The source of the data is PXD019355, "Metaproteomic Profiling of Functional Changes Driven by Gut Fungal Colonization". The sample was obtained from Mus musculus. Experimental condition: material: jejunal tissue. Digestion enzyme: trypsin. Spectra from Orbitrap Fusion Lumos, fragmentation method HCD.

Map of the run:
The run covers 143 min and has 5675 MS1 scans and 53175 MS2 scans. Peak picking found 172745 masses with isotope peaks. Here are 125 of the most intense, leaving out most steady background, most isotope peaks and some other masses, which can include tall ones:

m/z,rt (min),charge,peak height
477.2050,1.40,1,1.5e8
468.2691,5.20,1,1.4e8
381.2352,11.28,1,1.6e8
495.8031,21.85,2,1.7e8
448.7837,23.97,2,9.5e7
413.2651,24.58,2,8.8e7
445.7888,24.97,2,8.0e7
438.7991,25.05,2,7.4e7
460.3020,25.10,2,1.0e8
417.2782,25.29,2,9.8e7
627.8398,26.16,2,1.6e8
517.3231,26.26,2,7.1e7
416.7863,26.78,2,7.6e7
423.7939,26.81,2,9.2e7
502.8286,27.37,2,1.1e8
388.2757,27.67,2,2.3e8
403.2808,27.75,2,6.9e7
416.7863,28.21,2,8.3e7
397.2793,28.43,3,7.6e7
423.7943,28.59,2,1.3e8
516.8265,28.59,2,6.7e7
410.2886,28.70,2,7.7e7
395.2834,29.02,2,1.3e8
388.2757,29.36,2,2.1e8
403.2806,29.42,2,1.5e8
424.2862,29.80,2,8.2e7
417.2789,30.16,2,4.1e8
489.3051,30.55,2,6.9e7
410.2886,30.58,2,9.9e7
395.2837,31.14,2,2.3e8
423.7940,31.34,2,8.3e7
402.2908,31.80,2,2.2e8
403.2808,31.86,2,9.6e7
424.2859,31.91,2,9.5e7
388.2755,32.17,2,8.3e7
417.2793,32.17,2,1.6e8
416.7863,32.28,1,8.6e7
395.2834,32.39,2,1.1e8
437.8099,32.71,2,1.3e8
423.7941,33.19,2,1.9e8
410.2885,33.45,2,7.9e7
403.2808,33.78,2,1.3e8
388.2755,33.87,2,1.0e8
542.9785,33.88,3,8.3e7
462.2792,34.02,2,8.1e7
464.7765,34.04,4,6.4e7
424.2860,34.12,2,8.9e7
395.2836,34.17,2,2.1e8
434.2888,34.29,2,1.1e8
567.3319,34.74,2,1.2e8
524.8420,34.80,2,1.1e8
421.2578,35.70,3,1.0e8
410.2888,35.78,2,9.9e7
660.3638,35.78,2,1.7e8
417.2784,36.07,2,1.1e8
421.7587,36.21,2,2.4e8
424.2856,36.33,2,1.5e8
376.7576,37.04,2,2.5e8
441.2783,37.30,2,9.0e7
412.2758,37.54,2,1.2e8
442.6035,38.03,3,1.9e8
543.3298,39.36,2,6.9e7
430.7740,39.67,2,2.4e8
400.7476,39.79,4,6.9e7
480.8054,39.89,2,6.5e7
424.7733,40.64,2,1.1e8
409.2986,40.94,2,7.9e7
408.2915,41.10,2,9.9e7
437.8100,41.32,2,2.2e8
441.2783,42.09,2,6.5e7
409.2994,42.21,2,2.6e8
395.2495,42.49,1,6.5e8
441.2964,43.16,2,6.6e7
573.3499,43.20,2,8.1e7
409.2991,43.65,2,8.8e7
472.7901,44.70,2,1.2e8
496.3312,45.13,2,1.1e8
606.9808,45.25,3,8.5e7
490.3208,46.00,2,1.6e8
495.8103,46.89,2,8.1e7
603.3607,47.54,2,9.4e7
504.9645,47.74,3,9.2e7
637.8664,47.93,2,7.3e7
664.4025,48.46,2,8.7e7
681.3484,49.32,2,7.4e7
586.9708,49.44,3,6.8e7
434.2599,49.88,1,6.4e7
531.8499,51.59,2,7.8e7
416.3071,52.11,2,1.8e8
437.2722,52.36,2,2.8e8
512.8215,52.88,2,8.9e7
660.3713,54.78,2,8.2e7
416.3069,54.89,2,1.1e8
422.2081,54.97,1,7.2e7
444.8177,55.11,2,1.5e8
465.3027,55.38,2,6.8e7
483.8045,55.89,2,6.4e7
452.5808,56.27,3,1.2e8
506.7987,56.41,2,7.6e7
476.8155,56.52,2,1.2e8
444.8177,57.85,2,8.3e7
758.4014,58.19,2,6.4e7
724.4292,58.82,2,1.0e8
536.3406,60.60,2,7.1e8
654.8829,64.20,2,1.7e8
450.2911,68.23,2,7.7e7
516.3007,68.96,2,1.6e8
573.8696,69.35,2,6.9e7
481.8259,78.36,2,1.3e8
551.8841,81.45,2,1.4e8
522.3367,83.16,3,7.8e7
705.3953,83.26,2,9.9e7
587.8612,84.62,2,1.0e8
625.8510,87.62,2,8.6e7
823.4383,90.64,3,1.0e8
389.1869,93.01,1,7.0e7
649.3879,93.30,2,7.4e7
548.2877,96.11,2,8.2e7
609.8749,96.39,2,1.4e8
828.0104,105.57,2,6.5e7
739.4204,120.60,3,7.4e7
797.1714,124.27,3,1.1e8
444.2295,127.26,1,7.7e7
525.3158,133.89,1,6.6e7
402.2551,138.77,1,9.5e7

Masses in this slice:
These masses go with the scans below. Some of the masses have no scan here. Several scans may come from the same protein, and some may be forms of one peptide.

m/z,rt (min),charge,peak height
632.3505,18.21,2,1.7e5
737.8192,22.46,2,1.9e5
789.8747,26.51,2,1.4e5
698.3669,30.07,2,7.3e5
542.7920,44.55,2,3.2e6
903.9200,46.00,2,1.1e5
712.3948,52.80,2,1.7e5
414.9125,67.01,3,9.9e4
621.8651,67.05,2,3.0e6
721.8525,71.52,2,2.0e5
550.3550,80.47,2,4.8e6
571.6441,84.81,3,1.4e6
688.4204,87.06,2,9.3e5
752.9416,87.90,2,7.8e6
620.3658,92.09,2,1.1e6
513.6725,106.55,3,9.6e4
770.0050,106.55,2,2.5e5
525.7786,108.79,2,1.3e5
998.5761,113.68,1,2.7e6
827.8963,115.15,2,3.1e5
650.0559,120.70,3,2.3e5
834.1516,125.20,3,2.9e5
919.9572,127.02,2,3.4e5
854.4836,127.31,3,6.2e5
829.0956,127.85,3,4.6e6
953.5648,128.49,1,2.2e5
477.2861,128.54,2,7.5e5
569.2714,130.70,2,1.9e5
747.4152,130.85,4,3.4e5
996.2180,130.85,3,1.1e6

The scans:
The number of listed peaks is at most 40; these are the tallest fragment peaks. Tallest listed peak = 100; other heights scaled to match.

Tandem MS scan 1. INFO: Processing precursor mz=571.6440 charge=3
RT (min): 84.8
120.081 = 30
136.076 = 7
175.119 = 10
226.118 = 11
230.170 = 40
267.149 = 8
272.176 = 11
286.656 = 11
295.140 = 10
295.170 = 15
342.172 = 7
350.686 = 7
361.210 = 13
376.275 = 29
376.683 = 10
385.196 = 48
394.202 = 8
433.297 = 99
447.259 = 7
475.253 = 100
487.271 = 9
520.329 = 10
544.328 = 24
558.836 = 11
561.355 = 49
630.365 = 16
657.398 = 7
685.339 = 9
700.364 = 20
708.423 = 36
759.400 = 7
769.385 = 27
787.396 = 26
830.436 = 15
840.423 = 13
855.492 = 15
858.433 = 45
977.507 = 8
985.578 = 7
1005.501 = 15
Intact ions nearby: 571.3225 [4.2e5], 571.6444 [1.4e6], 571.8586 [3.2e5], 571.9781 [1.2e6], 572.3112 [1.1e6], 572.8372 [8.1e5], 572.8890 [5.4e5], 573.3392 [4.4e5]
Annotated peaks: 376.275 -> y1, 433.297 -> y2, 561.355 -> y3, 708.423 -> y4, 855.492 -> y5, 361.210 -> b1, 475.253 -> b2, 700.364 -> b4, 787.396 -> b5, 858.433 -> b6, 1005.501 -> b7, 544.328 -> y3-NH3, 769.385 -> b5-H2O, 840.423 -> b6-H2O, 447.259 -> a2, 759.400 -> a5, 830.436 -> a6, 977.507 -> a7, 226.118 -> int(PQ), 120.081 -> imm(F), 230.170 -> tag ion
Sequence: [TMT6plex]-MNPQSAFFQGK[TMT6plex] (secure, 99%)
Source protein: Sterol carrier protein 2 (Scp2, P32020)

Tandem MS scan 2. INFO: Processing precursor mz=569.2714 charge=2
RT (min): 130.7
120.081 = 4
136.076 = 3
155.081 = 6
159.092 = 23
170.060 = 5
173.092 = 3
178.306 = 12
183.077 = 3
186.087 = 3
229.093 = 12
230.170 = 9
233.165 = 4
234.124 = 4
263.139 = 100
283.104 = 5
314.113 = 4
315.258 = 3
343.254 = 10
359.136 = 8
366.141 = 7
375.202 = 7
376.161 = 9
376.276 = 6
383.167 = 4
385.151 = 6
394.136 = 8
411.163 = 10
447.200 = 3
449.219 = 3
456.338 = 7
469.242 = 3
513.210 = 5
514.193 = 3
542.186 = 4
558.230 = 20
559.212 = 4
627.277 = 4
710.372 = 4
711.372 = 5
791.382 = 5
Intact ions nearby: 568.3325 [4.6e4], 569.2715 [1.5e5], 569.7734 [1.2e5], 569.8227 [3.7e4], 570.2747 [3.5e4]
Annotated peaks: none
Sequence: not identified

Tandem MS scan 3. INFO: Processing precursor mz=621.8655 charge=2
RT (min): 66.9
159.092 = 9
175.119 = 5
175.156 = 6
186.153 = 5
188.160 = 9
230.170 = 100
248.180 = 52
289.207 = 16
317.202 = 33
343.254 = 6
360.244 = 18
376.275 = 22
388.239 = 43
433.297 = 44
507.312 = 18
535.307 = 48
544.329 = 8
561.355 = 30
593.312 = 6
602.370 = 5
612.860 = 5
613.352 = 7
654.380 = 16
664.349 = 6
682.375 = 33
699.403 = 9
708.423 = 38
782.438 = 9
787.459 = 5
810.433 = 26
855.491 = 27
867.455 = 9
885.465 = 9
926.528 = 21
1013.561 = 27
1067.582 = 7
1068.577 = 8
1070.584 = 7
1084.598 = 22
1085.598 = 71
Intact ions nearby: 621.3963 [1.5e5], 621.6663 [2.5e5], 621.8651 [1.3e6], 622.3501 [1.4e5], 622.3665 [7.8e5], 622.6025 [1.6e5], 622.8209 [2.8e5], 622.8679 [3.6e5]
Against scan 1, this peptide measures about 470.19 Da lighter. Shared peaks include scan 1's y1, y2, y3, y4 and y5. Shifted by that mass: scan 1's b5 to 317.202 (b1 here), b6 to 388.239 (b2 here), b7 to 535.307 (b3 here).
Annotated peaks: 376.275 -> y1, 433.297 -> y2, 561.355 -> y3, 708.423 -> y4, 855.491 -> y5, 926.528 -> y6, 317.202 -> b1, 388.239 -> b2, 535.307 -> b3, 682.375 -> b4, 810.433 -> b5, 867.455 -> b6, 544.329 -> y3-NH3, 289.207 -> a1, 360.244 -> a2, 507.312 -> a3, 654.380 -> a4, 782.438 -> a5, 612.860 -> p-H2O^2+, 613.352 -> p-NH3^2+, 230.170 -> tag ion
Sequence: [TMT6plex]-SAFFQGK[TMT6plex] (secure, 99%)
Source protein: Sterol carrier protein 2 (Scp2, P32020)

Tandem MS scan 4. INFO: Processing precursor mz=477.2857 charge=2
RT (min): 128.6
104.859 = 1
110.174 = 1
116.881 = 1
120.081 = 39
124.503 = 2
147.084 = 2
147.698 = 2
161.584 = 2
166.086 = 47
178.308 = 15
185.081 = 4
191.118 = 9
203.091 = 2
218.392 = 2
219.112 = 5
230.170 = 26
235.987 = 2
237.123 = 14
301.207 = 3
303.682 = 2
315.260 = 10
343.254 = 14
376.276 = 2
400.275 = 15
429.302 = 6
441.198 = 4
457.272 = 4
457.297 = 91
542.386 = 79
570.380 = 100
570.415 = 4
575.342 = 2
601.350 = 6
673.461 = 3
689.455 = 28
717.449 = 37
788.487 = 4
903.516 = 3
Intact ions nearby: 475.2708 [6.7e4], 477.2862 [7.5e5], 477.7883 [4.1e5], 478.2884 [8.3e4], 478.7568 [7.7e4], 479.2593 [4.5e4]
Annotated peaks: 166.086 -> y1, 237.123 -> y2, 343.254 -> b1, 400.275 -> b2, 457.297 -> b3, 570.380 -> b4, 717.449 -> b5, 788.487 -> b6, 219.112 -> y2-H2O, 315.260 -> a1, 429.302 -> a3, 542.386 -> a4, 689.455 -> a5, 120.081 -> imm(F), 230.170 -> tag ion
Sequence: [TMT6plex]-IGGIFAF (secure, 99%)
Source protein: Sterol carrier protein 2 (Scp2, P32020)

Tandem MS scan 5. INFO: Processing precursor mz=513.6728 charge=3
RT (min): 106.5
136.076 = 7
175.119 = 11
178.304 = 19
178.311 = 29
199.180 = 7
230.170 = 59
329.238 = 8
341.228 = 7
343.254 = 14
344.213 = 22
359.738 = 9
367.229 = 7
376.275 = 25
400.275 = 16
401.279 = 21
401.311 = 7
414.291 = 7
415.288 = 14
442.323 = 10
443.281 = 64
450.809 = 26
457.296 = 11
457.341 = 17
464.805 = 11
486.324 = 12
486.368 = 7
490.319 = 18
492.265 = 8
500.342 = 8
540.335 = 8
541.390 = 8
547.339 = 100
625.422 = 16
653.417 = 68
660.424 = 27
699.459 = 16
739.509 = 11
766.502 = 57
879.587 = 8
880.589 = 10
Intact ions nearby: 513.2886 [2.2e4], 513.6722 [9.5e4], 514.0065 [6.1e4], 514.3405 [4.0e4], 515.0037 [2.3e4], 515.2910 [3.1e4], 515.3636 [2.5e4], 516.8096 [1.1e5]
Annotated peaks: 376.275 -> y1, 490.319 -> y2, 547.339 -> y3, 660.424 -> y4, 500.342 -> y7^2+, 344.213 -> b1, 443.281 -> b2, 540.335 -> b3, 653.417 -> b4, 766.502 -> b5, 879.587 -> b6, 415.288 -> a2, 625.422 -> a4, 230.170 -> tag ion
Sequence: [TMT6plex]-NVPILILGNK[TMT6plex] (secure, 99%)
Source protein: Small COPII coat GTPase SAR1B (Sar1b, Q9CQC9) (or a close relative)

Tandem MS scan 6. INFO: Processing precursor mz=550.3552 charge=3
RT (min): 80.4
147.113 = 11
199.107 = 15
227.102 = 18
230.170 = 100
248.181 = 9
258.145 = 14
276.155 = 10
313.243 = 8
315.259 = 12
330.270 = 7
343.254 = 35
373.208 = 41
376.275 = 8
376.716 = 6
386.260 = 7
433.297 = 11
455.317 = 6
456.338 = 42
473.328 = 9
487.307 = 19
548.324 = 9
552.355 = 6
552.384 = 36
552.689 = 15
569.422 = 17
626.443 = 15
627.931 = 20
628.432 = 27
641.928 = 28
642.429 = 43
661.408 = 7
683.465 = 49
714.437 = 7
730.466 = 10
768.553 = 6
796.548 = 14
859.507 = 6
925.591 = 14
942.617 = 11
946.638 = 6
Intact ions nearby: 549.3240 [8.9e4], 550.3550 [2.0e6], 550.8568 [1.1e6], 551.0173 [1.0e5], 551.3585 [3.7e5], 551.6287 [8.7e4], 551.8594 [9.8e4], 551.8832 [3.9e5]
Annotated peaks: none
Sequence: no confident match

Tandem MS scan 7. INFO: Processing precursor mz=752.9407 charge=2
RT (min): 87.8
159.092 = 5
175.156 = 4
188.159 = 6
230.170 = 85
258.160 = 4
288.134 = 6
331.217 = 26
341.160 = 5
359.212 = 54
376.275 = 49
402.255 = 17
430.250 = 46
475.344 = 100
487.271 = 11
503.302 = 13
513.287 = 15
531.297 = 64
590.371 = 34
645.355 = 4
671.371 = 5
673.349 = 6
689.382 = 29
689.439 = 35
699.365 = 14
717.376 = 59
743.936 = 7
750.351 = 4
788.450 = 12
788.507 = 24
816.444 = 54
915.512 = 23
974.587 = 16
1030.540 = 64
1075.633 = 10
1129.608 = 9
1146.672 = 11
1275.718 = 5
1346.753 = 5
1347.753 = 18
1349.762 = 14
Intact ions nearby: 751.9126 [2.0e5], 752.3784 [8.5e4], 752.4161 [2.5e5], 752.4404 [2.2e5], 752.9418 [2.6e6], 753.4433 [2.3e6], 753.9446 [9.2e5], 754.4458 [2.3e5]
Annotated peaks: 376.275 -> y1, 475.344 -> y2, 590.371 -> y3, 689.439 -> y4, 788.507 -> y5, 974.587 -> y6, 1075.633 -> y7, 1146.672 -> y8, 359.212 -> b1, 430.250 -> b2, 531.297 -> b3, 717.376 -> b4, 816.444 -> b5, 915.512 -> b6, 1030.540 -> b7, 1129.608 -> b8, 513.287 -> b3-H2O, 699.365 -> b4-H2O, 331.217 -> a1, 402.255 -> a2, 503.302 -> a3, 689.382 -> a4, 788.450 -> a5, 743.936 -> p-H2O^2+, 288.134 -> int(TW), 159.092 -> imm(W), 230.170 -> tag ion
Sequence: [TMT6plex]-EATWVVDVK[TMT6plex] (secure, 99%)
Source protein: Sterol carrier protein 2 (Scp2, P32020)

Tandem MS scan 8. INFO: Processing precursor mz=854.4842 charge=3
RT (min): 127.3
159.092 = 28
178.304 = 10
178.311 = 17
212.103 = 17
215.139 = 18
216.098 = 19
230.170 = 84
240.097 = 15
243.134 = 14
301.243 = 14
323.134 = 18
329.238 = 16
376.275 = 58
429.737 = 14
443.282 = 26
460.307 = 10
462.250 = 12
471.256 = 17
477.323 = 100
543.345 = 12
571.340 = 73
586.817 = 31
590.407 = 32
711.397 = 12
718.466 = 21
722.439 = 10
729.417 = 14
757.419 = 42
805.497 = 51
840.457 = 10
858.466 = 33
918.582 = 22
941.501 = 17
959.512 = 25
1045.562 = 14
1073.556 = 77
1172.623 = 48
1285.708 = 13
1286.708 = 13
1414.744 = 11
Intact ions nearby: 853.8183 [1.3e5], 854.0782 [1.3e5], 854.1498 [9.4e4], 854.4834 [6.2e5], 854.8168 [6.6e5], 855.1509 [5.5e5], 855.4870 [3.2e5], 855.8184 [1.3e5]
Annotated peaks: 376.275 -> y1, 477.323 -> y2, 590.407 -> y3, 718.466 -> y4, 805.497 -> y5, 918.582 -> y6, 329.238 -> b1, 443.282 -> b2, 571.340 -> b3, 757.419 -> b4, 858.466 -> b5, 959.512 -> b6, 1073.556 -> b7, 1172.623 -> b8, 1285.708 -> b9, 1414.744 -> b10, 840.457 -> b5-H2O, 941.501 -> b6-H2O, 301.243 -> a1, 543.345 -> a3, 1045.562 -> a7, 215.139 -> int(TL), 216.098 -> int(TN), 243.134 -> int(LE), 159.092 -> imm(W), 230.170 -> tag ion, 1286.708 -> b9 isotope
Sequence: [TMT6plex]-VNQWTTNVLEQTLSQLTK[TMT6plex] (secure, 99%)
Source protein: Dynein light chain Tctex-type 1 (Dynlt1, P51807)

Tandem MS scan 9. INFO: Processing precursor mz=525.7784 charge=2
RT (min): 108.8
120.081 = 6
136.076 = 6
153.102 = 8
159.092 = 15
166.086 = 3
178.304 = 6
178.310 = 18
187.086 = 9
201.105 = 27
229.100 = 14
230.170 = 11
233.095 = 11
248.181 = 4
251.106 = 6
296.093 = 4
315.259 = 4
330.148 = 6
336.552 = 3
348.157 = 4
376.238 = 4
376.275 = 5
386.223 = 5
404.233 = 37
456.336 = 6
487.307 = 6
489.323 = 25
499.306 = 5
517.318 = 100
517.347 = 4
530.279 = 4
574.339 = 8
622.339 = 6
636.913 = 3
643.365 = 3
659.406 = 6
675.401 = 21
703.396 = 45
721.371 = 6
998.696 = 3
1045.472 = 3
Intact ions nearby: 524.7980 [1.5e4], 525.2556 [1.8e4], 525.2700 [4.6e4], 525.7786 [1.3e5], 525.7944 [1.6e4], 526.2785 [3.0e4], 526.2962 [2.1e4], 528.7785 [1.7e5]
Annotated peaks: 251.106 -> y2, 348.157 -> y3, 404.233 -> b2, 517.318 -> b3, 703.396 -> b4, 233.095 -> y2-H2O, 330.148 -> y3-H2O, 386.223 -> b2-H2O, 499.306 -> b3-H2O, 376.238 -> a2, 489.323 -> a3, 675.401 -> a4, 201.105 -> int(PM-CO), 229.100 -> int(PM), 159.092 -> imm(W), 230.170 -> tag ion
Sequence: [TMT6plex]-SSLWPMT (probable, 90%)
Source protein: NADH dehydrogenase [ubiquinone] iron-sulfur protein 7, mitochondrial (Ndufs7, Q9DC70)

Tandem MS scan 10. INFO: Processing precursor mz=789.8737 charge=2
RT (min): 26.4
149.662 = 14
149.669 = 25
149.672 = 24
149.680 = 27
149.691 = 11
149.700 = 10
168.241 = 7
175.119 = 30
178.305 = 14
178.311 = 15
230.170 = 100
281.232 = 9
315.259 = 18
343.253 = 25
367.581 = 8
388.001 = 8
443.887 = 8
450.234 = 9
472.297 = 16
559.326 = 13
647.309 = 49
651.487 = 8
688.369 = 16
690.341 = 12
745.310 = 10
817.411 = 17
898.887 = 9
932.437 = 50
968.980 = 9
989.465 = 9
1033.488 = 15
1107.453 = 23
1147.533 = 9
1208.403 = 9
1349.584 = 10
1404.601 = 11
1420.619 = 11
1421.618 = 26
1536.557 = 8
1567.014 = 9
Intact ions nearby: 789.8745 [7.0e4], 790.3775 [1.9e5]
Annotated peaks: 175.119 -> y1, 647.309 -> y5, 1107.453 -> y9, 343.253 -> b1, 472.297 -> b2, 559.326 -> b3, 688.369 -> b4, 817.411 -> b5, 932.437 -> b6, 1033.488 -> b7, 1147.533 -> b8, 745.310 -> y6-NH3, 315.259 -> a1, 230.170 -> tag ion
Sequence: [TMT6plex]-IESEEDTNQER (secure, 99%)
Source protein: Golgi phosphoprotein 3-like (Golph3l, Q8R088)

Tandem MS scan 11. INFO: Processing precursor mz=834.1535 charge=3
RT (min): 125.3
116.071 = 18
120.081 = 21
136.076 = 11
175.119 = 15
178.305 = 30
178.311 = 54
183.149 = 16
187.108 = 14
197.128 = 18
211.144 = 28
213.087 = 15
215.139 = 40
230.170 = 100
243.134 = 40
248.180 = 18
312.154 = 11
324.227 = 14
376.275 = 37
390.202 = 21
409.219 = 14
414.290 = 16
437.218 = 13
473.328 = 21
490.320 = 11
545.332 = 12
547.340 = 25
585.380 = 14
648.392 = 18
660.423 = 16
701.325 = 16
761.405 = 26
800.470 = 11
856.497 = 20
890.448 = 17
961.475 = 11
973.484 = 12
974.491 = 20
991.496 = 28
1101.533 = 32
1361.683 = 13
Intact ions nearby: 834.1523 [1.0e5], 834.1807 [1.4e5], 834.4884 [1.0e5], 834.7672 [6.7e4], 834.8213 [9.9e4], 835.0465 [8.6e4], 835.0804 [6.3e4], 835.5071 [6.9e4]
Compared with scan 5, this peptide measures about 961.44 Da heavier. Recurring here: scan 5's y1, y2, y3 and y4.
Annotated peaks: 376.275 -> y1, 490.320 -> y2, 547.340 -> y3, 660.423 -> y4, 414.290 -> b2, 545.332 -> b3, 761.405 -> b5, 890.448 -> b6, 991.496 -> b7, 973.484 -> b7-H2O, 324.227 -> int(PIL), 230.170 -> tag ion
Sequence: [TMT6plex]-ALMTDETISNVPILILGNK[TMT6plex] (secure, 99%)
Source protein: a variant or close relative of Small COPII coat GTPase SAR1B (Sar1b, Q9CQC9)

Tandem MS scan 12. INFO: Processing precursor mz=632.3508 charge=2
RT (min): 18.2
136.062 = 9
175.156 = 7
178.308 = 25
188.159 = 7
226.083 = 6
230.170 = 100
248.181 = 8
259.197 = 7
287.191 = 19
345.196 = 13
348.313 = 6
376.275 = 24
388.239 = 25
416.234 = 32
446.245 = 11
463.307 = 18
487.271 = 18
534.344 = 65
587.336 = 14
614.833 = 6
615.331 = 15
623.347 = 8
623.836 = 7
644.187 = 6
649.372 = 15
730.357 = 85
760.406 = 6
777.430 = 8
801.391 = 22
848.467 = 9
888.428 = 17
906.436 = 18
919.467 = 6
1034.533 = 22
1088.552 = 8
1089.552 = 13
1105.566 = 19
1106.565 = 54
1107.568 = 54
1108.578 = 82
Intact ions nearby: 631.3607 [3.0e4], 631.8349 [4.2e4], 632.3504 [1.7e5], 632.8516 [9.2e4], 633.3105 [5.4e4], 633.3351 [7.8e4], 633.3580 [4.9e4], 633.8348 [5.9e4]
Annotated peaks: 376.275 -> y1, 463.307 -> y2, 534.344 -> y3, 649.372 -> y4, 777.430 -> y5, 848.467 -> y6, 287.191 -> b1, 416.234 -> b2, 487.271 -> b3, 615.331 -> b4, 730.357 -> b5, 801.391 -> b6, 888.428 -> b7, 760.406 -> y5-NH3, 259.197 -> a1, 388.239 -> a2, 587.336 -> a4, 623.347 -> p-H2O^2+, 623.836 -> p-NH3^2+, 230.170 -> tag ion
Sequence: [TMT6plex]-GEAQDASK[TMT6plex] (secure, 99%)
Source protein: Splicing factor 45 (Rbm17, Q8JZX4)

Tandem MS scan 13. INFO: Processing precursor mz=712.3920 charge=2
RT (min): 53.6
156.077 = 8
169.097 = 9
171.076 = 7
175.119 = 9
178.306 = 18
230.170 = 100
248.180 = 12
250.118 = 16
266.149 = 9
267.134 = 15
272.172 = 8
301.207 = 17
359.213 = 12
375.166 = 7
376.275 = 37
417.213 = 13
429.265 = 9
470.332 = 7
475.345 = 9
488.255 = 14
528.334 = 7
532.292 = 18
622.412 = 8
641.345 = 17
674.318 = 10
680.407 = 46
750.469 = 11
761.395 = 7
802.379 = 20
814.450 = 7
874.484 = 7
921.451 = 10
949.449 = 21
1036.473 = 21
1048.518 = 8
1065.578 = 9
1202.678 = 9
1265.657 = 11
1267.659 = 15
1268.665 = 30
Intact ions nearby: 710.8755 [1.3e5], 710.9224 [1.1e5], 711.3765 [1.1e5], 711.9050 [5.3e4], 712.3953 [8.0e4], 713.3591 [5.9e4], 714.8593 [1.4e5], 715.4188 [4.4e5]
Annotated peaks: 376.275 -> y1, 475.345 -> y2, 622.412 -> y3, 750.469 -> y4, 1065.578 -> y7, 359.213 -> b1, 488.255 -> b2, 674.318 -> b4, 802.379 -> b5, 949.449 -> b6, 1048.518 -> b7, 921.451 -> a6, 230.170 -> tag ion
Sequence: [TMT6plex]-EEGEQFVK[TMT6plex] (secure, 99%)
Source protein: Sterol carrier protein 2 (Scp2, P32020)

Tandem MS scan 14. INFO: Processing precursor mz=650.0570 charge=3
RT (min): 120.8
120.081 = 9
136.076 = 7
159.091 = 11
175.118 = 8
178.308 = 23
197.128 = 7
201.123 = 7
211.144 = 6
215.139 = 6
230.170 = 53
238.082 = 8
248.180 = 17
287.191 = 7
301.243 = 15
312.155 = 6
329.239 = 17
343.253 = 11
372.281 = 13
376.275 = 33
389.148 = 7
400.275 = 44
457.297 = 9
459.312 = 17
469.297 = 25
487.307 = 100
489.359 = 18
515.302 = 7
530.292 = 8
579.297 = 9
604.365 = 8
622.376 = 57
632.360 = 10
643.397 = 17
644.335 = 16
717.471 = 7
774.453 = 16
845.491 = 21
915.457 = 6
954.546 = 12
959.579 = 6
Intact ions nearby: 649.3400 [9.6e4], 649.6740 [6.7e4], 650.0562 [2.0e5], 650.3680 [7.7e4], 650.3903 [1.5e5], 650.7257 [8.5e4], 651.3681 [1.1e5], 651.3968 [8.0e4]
Annotated peaks: 376.275 -> y1, 489.359 -> y2, 717.471 -> y4, 343.253 -> b1, 774.453 -> b6, 845.491 -> b7, 230.170 -> tag ion
Sequence: [TMT6plex]-ISSVTGAIC[Carbamidomethyl]LDILK[TMT6plex] (probable, 85%)
Source protein: Ubiquitin-conjugating enzyme E2 K (Ube2k, P61087)

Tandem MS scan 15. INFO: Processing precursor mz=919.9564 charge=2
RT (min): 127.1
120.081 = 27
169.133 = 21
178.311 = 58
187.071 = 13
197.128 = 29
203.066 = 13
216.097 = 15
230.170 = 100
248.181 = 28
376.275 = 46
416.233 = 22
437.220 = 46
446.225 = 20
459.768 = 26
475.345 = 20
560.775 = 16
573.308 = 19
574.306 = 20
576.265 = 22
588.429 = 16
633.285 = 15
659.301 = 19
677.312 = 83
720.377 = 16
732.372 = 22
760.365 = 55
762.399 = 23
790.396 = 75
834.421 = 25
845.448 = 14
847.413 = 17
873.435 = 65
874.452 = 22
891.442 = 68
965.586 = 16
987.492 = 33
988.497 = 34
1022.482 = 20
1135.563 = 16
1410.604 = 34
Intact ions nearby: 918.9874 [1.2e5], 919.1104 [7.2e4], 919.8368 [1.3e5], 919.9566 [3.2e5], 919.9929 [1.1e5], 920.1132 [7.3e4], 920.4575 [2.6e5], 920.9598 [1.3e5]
Annotated peaks: 416.233 -> b2, 576.265 -> b3, 677.312 -> b4, 790.396 -> b5, 891.442 -> b6, 1022.482 -> b7, 1410.604 -> b11, 659.301 -> b4-H2O, 873.435 -> b6-H2O, 762.399 -> a5, 230.170 -> tag ion
Sequence: [TMT6plex]-ADC[Carbamidomethyl]TITMADSDLLAL (secure, 99%)
Source protein: Sterol carrier protein 2 (Scp2, P32020)

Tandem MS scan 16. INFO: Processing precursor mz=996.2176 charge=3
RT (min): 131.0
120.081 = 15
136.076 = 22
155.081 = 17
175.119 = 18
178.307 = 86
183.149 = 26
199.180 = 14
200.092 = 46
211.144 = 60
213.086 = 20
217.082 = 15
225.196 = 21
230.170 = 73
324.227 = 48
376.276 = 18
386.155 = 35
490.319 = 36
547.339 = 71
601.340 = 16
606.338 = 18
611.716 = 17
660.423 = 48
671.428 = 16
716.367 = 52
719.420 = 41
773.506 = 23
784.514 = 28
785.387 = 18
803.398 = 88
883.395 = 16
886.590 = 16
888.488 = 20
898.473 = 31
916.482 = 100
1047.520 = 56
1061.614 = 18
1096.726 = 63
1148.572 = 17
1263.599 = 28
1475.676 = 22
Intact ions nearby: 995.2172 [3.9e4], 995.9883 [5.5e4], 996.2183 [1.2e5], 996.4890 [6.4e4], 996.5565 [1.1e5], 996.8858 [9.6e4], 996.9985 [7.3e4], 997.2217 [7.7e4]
Compared with scan 5, the neutral mass is about 1447.63 Da heavier. The peaks in common include scan 5's y1, y2, y3 and y4.
Annotated peaks: 376.276 -> y1, 490.319 -> y2, 547.339 -> y3, 660.423 -> y4, 773.506 -> y5, 886.590 -> y6, 1096.726 -> y8, 601.340 -> b3, 716.367 -> b4, 803.398 -> b5, 916.482 -> b6, 1047.520 -> b7, 1148.572 -> b8, 1263.599 -> b9, 785.387 -> b5-H2O, 898.473 -> b6-H2O, 1475.676 -> b11-H2O, 888.488 -> a6, 183.149 -> int(PI-CO), 211.144 -> int(PI), 217.082 -> int(TD), 324.227 -> int(PIL), 230.170 -> tag ion
Sequence: [TMT6plex]-EELDSLMTDETIANVPILILGNK[TMT6plex] (secure, 99%)
Source protein: Small COPII coat GTPase SAR1B (Sar1b, Q9CQC9)

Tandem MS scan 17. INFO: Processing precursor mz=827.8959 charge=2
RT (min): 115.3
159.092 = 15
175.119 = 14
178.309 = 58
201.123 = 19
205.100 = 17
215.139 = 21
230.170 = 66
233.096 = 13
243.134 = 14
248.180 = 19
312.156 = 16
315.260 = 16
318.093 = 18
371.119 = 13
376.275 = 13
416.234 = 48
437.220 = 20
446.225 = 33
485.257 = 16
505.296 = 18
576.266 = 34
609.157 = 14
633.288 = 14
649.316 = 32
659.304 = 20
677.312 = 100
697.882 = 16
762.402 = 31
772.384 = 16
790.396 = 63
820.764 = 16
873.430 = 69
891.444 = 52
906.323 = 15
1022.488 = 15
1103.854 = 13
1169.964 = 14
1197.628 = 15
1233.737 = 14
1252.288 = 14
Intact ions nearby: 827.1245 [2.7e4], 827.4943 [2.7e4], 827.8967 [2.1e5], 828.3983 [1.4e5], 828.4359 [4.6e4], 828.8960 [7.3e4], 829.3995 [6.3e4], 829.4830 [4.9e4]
Compared with scan 15, the neutral mass is about 184.12 Da lighter. The peaks in common include scan 15's b2, b3, b4, b5, b6 and b7.
Annotated peaks: 416.234 -> b2, 576.266 -> b3, 677.312 -> b4, 790.396 -> b5, 891.444 -> b6, 1022.488 -> b7, 659.304 -> b4-H2O, 772.384 -> b5-H2O, 873.430 -> b6-H2O, 649.316 -> a4, 762.402 -> a5, 318.093 -> int(DSD), 230.170 -> tag ion
Sequence: [TMT6plex]-ADC[Carbamidomethyl]TITMADSDLL (secure, 99%)
Source protein: Sterol carrier protein 2 (Scp2, P32020)

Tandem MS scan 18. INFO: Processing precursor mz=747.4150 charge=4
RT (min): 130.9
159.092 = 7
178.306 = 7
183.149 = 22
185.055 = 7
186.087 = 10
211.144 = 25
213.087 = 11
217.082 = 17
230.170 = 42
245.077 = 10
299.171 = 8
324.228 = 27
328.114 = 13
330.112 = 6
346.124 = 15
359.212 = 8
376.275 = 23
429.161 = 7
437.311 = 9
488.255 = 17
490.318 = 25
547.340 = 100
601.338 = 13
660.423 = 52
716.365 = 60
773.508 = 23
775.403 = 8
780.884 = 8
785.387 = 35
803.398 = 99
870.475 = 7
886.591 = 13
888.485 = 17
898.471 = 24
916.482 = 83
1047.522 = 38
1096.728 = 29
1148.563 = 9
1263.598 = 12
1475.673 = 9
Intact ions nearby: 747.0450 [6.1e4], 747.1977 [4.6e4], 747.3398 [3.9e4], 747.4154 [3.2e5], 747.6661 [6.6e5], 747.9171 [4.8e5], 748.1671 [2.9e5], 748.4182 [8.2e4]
Same neutral mass as scan 16, at another charge and at about the same time. Recurring here: scan 16's b9, y1, y2, y3, y4, y5, y6 and y8.
Annotated peaks: 376.275 -> y1, 490.318 -> y2, 547.340 -> y3, 660.423 -> y4, 773.508 -> y5, 886.591 -> y6, 1096.728 -> y8, 359.212 -> b1, 488.255 -> b2, 601.338 -> b3, 716.365 -> b4, 803.398 -> b5, 916.482 -> b6, 1047.522 -> b7, 1148.563 -> b8, 1263.598 -> b9, 785.387 -> b5-H2O, 898.471 -> b6-H2O, 1475.673 -> b11-H2O, 775.403 -> a5, 888.485 -> a6, 183.149 -> int(PI-CO), 186.087 -> int(AN), 211.144 -> int(PI), 217.082 -> int(TD), 245.077 -> int(DE), 299.171 -> int(IAN), 324.228 -> int(PIL), 328.114 -> int(TDE-H2O), 346.124 -> int(TDE), 437.311 -> int(PILI), 230.170 -> tag ion
Sequence: [TMT6plex]-EELDSLMTDETIANVPILILGNK[TMT6plex] (secure, 99%)
Source protein: Small COPII coat GTPase SAR1B (Sar1b, Q9CQC9)

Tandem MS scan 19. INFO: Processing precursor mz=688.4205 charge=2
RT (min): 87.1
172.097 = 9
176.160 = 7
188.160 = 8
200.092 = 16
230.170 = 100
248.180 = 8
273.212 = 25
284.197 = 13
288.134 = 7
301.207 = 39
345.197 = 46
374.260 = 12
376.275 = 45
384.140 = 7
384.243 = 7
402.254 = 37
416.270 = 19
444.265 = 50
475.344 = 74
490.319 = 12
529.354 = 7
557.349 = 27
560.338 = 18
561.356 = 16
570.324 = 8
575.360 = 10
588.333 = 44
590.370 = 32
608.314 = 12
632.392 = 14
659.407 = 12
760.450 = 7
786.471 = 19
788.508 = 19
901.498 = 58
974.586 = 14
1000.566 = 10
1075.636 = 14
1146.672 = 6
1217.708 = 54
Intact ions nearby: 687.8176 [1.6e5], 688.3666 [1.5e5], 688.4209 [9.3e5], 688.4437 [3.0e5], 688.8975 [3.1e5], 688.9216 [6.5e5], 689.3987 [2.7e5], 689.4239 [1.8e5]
Against scan 7, the neutral mass is about 129.04 Da lighter. Recurring here: that scan's y1, y2, y3, y5, y6 and y7. Moved by the same mass: that scan's b2 to 301.207 (b1 here), b3 to 402.254 (b2 here), b4 to 588.333 (b3 here), b6 to 786.471 (b5 here), b7 to 901.498 (b6 here).
Annotated peaks: 376.275 -> y1, 475.344 -> y2, 590.370 -> y3, 788.508 -> y5, 974.586 -> y6, 1075.636 -> y7, 301.207 -> b1, 402.254 -> b2, 588.333 -> b3, 786.471 -> b5, 901.498 -> b6, 1000.566 -> b7, 384.243 -> b2-H2O, 570.324 -> b3-H2O, 273.212 -> a1, 374.260 -> a2, 560.338 -> a3, 288.134 -> int(TW), 230.170 -> tag ion
Sequence: [TMT6plex]-ATWVVDVK[TMT6plex] (secure, 99%)
Source protein: Sterol carrier protein 2 (Scp2, P32020)

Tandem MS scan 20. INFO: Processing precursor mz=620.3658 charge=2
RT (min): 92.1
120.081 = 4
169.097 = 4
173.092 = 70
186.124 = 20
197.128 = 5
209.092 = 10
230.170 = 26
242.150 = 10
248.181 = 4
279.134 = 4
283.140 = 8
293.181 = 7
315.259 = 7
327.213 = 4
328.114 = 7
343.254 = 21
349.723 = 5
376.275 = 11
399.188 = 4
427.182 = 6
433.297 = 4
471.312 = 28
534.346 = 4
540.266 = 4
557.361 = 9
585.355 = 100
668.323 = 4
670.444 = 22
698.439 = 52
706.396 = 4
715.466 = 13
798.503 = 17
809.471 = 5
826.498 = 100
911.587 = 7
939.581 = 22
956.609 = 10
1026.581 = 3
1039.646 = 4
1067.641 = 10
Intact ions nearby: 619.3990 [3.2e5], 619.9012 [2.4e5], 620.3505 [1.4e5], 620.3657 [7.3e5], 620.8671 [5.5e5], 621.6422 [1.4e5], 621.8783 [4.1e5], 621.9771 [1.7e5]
Annotated peaks: 173.092 -> y2, 343.254 -> b1, 471.312 -> b2, 585.355 -> b3, 698.439 -> b4, 826.498 -> b5, 939.581 -> b6, 1067.641 -> b7, 283.140 -> y3-H2O, 809.471 -> b5-NH3, 315.259 -> a1, 557.361 -> a3, 670.444 -> a4, 798.503 -> a5, 911.587 -> a6, 1039.646 -> a7, 242.150 -> int(LQ), 230.170 -> tag ion
Sequence: [TMT6plex]-LQNLQLQPG (secure, 99%)
Source protein: Sterol carrier protein 2 (Scp2, P32020)

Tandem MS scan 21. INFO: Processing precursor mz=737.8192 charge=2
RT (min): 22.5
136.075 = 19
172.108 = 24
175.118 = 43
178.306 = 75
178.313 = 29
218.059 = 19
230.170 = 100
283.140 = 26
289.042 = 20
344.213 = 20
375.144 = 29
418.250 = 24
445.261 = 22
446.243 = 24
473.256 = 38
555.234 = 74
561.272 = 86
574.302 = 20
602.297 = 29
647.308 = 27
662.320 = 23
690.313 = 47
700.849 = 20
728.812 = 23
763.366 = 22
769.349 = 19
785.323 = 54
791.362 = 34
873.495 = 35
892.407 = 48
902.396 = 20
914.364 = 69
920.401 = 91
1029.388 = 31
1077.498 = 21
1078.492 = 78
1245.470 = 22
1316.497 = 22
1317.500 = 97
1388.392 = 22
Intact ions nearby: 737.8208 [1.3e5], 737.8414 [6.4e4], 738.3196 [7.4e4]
Annotated peaks: 175.118 -> y1, 555.234 -> y4, 785.323 -> y6, 914.364 -> y7, 1029.388 -> y8, 446.243 -> b2, 561.272 -> b3, 690.313 -> b4, 791.362 -> b5, 920.401 -> b6, 375.144 -> y3-NH3, 902.396 -> b6-H2O, 418.250 -> a2, 662.320 -> a4, 763.366 -> a5, 892.407 -> a6, 728.812 -> p-H2O^2+, 218.059 -> int(GC[Carbamidomethyl]), 136.075 -> imm(Y), 230.170 -> tag ion
Sequence: [TMT6plex]-SEDETEYGC[Carbamidomethyl]R (secure, 99%)
Source protein: Ceramide transfer protein (Cert1, Q9EQG9)

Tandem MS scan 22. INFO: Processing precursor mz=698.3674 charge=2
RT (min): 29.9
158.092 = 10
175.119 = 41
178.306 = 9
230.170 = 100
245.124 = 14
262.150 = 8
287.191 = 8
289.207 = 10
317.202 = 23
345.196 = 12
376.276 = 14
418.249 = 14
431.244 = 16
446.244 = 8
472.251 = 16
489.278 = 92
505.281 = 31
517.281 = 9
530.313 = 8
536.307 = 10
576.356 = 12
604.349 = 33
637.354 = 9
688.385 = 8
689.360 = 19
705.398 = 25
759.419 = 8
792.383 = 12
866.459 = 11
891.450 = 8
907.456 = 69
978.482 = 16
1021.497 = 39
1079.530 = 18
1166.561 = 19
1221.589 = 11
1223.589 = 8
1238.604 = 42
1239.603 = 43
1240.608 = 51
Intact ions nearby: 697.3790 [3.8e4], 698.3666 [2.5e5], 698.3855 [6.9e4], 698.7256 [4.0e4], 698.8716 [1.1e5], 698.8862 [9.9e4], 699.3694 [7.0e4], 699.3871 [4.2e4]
Annotated peaks: 175.119 -> y1, 262.150 -> y2, 489.278 -> y4, 792.383 -> y7, 891.450 -> y8, 978.482 -> y9, 1079.530 -> y10, 317.202 -> b1, 418.249 -> b2, 505.281 -> b3, 604.349 -> b4, 907.456 -> b7, 1021.497 -> b8, 158.092 -> y1-NH3, 245.124 -> y2-NH3, 472.251 -> y4-NH3, 289.207 -> a1, 576.356 -> a4, 689.360 -> p-H2O^2+, 230.170 -> tag ion
Sequence: [TMT6plex]-STSVESSNLSR (secure, 99%)
Source protein: Predicted gene, EG210853 (Zfp947, Q8BIQ6)

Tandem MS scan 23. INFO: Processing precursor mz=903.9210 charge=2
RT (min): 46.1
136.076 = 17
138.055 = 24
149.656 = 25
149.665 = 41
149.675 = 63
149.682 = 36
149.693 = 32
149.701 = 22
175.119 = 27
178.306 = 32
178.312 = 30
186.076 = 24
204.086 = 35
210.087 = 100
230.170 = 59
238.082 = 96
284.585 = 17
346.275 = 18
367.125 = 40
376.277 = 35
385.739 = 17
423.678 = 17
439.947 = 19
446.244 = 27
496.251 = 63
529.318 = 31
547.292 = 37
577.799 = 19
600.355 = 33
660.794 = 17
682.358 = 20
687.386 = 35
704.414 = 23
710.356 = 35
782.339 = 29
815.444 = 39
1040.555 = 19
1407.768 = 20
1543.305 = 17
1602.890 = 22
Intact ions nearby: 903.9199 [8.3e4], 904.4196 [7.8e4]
Annotated peaks: 175.119 -> y1, 496.251 -> y4, 782.339 -> y7, 446.244 -> b2, 547.292 -> b3, 710.356 -> b4, 682.358 -> a4, 136.076 -> imm(Y), 230.170 -> tag ion
Sequence: [TMT6plex]-TDTYVTDNGDGTYR (probable, 85%)
Source protein: Filamin-C (Flnc, Q8VHX6)

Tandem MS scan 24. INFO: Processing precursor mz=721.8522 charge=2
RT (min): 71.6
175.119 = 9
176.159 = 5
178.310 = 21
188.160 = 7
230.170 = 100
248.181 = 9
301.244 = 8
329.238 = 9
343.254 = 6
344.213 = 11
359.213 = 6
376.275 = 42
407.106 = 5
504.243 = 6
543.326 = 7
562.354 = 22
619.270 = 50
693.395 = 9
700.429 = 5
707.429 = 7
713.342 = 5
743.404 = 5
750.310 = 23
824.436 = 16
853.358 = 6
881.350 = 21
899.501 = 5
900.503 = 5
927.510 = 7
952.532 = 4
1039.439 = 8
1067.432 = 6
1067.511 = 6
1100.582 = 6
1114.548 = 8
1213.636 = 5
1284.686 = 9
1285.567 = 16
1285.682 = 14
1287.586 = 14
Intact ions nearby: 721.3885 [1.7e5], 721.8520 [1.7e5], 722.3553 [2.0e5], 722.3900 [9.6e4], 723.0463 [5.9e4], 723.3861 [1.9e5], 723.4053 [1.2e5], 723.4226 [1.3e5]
Annotated peaks: 376.275 -> y1, 562.354 -> y2, 693.395 -> y3, 824.436 -> y4, 344.213 -> b1, 504.243 -> b2, 619.270 -> b3, 750.310 -> b4, 881.350 -> b5, 1067.432 -> b6, 853.358 -> a5, 1039.439 -> a6, 713.342 -> p-NH3^2+, 407.106 -> int(C[Carbamidomethyl]DM), 230.170 -> tag ion
Sequence: [TMT6plex]-NC[Carbamidomethyl]DMMWK[TMT6plex] (secure, 99%)
Source protein: Dihydropteridine reductase (Qdpr, Q8BVI4)

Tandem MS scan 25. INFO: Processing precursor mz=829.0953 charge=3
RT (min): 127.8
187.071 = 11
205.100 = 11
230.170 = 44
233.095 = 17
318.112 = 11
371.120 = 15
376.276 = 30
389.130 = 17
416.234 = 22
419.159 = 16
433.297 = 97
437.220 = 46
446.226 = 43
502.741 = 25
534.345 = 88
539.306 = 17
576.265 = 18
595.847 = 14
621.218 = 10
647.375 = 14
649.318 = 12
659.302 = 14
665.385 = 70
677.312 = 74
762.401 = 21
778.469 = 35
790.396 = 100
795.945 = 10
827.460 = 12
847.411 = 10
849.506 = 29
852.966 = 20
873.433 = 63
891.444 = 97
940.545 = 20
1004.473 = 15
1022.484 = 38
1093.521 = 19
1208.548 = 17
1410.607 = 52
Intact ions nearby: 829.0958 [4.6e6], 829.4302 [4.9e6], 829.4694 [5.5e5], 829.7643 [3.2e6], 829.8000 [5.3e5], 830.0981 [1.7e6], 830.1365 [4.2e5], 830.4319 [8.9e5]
Relative to scan 15, this peptide measures about 646.37 Da heavier. Shared peaks include that scan's b2, b3, b4, b5, b6, b7 and b11.
Annotated peaks: 376.276 -> y1, 433.297 -> y2, 534.345 -> y3, 665.385 -> y4, 778.469 -> y5, 849.506 -> y6, 416.234 -> b2, 576.265 -> b3, 677.312 -> b4, 790.396 -> b5, 891.444 -> b6, 1022.484 -> b7, 1093.521 -> b8, 1208.548 -> b9, 1410.607 -> b11, 647.375 -> y4-H2O, 659.302 -> b4-H2O, 873.433 -> b6-H2O, 1004.473 -> b7-H2O, 649.318 -> a4, 762.401 -> a5, 187.071 -> int(AD), 205.100 -> int(TM-CO), 233.095 -> int(TM), 318.112 -> int(MAD), 389.130 -> int(ADSD), 419.159 -> int(TMAD), 230.170 -> tag ion
Sequence: [TMT6plex]-ADC[Carbamidomethyl]TITMADSDLLALMTGK[TMT6plex] (secure, 99%)
Source protein: Sterol carrier protein 2 (Scp2, P32020)

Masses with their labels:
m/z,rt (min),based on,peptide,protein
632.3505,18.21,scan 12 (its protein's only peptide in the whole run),[TMT6plex]-GEAQDASK[TMT6plex],Rbm17 (rests on one peptide)
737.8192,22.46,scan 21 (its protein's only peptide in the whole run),[TMT6plex]-SEDETEYGC[Carbamidomethyl]R,Cert1 (rests on one peptide)
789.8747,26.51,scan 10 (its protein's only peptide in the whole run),[TMT6plex]-IESEEDTNQER,Golph3l (rests on one peptide)
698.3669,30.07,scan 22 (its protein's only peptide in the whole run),[TMT6plex]-STSVESSNLSR,Zfp947 (rests on one peptide)
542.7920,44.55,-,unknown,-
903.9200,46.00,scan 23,[TMT6plex]-TDTYVTDNGDGTYR,Flnc
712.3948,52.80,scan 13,[TMT6plex]-EEGEQFVK[TMT6plex],Scp2
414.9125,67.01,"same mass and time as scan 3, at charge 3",[TMT6plex]-SAFFQGK[TMT6plex],Scp2
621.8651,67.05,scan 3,[TMT6plex]-SAFFQGK[TMT6plex],Scp2
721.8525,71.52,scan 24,[TMT6plex]-NC[Carbamidomethyl]DMMWK[TMT6plex],Qdpr
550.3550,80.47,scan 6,unknown,-
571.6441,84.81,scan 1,[TMT6plex]-MNPQSAFFQGK[TMT6plex],Scp2
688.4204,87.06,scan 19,[TMT6plex]-ATWVVDVK[TMT6plex],Scp2
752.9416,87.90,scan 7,[TMT6plex]-EATWVVDVK[TMT6plex],Scp2
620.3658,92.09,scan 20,[TMT6plex]-LQNLQLQPG,Scp2
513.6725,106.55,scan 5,[TMT6plex]-NVPILILGNK[TMT6plex],Sar1b (or a close relative)
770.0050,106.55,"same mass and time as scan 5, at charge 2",[TMT6plex]-NVPILILGNK[TMT6plex],Sar1b (or a close relative)
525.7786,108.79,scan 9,[TMT6plex]-SSLWPMT,Ndufs7
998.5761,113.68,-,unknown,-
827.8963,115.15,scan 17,[TMT6plex]-ADC[Carbamidomethyl]TITMADSDLL,Scp2
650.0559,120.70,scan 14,[TMT6plex]-ISSVTGAIC[Carbamidomethyl]LDILK[TMT6plex],Ube2k
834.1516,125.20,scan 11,[TMT6plex]-ALMTDETISNVPILILGNK[TMT6plex],a variant or close relative of Sar1b
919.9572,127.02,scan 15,[TMT6plex]-ADC[Carbamidomethyl]TITMADSDLLAL,Scp2
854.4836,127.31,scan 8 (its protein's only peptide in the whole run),[TMT6plex]-VNQWTTNVLEQTLSQLTK[TMT6plex],Dynlt1 (rests on one peptide)
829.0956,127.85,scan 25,[TMT6plex]-ADC[Carbamidomethyl]TITMADSDLLALMTGK[TMT6plex],Scp2
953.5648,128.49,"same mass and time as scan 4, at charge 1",[TMT6plex]-IGGIFAF,Scp2
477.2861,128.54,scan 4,[TMT6plex]-IGGIFAF,Scp2
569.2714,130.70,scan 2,unknown,-
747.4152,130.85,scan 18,[TMT6plex]-EELDSLMTDETIANVPILILGNK[TMT6plex],Sar1b
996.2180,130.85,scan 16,[TMT6plex]-EELDSLMTDETIANVPILILGNK[TMT6plex],Sar1b

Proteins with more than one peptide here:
- Scans 1, 3, 4, 7, 13, 15, 17, 19, 20 and 25: 10 peptides of Sterol carrier protein 2 (Scp2, P32020). These scans cover residues 446-453, 455-461, 471-479, 493-522 and 535-543 of its 547 residues.
- Scans 5, 11, 16 and 18: 3 peptides of Small COPII coat GTPase SAR1B (Sar1b, Q9CQC9) or of its close relatives.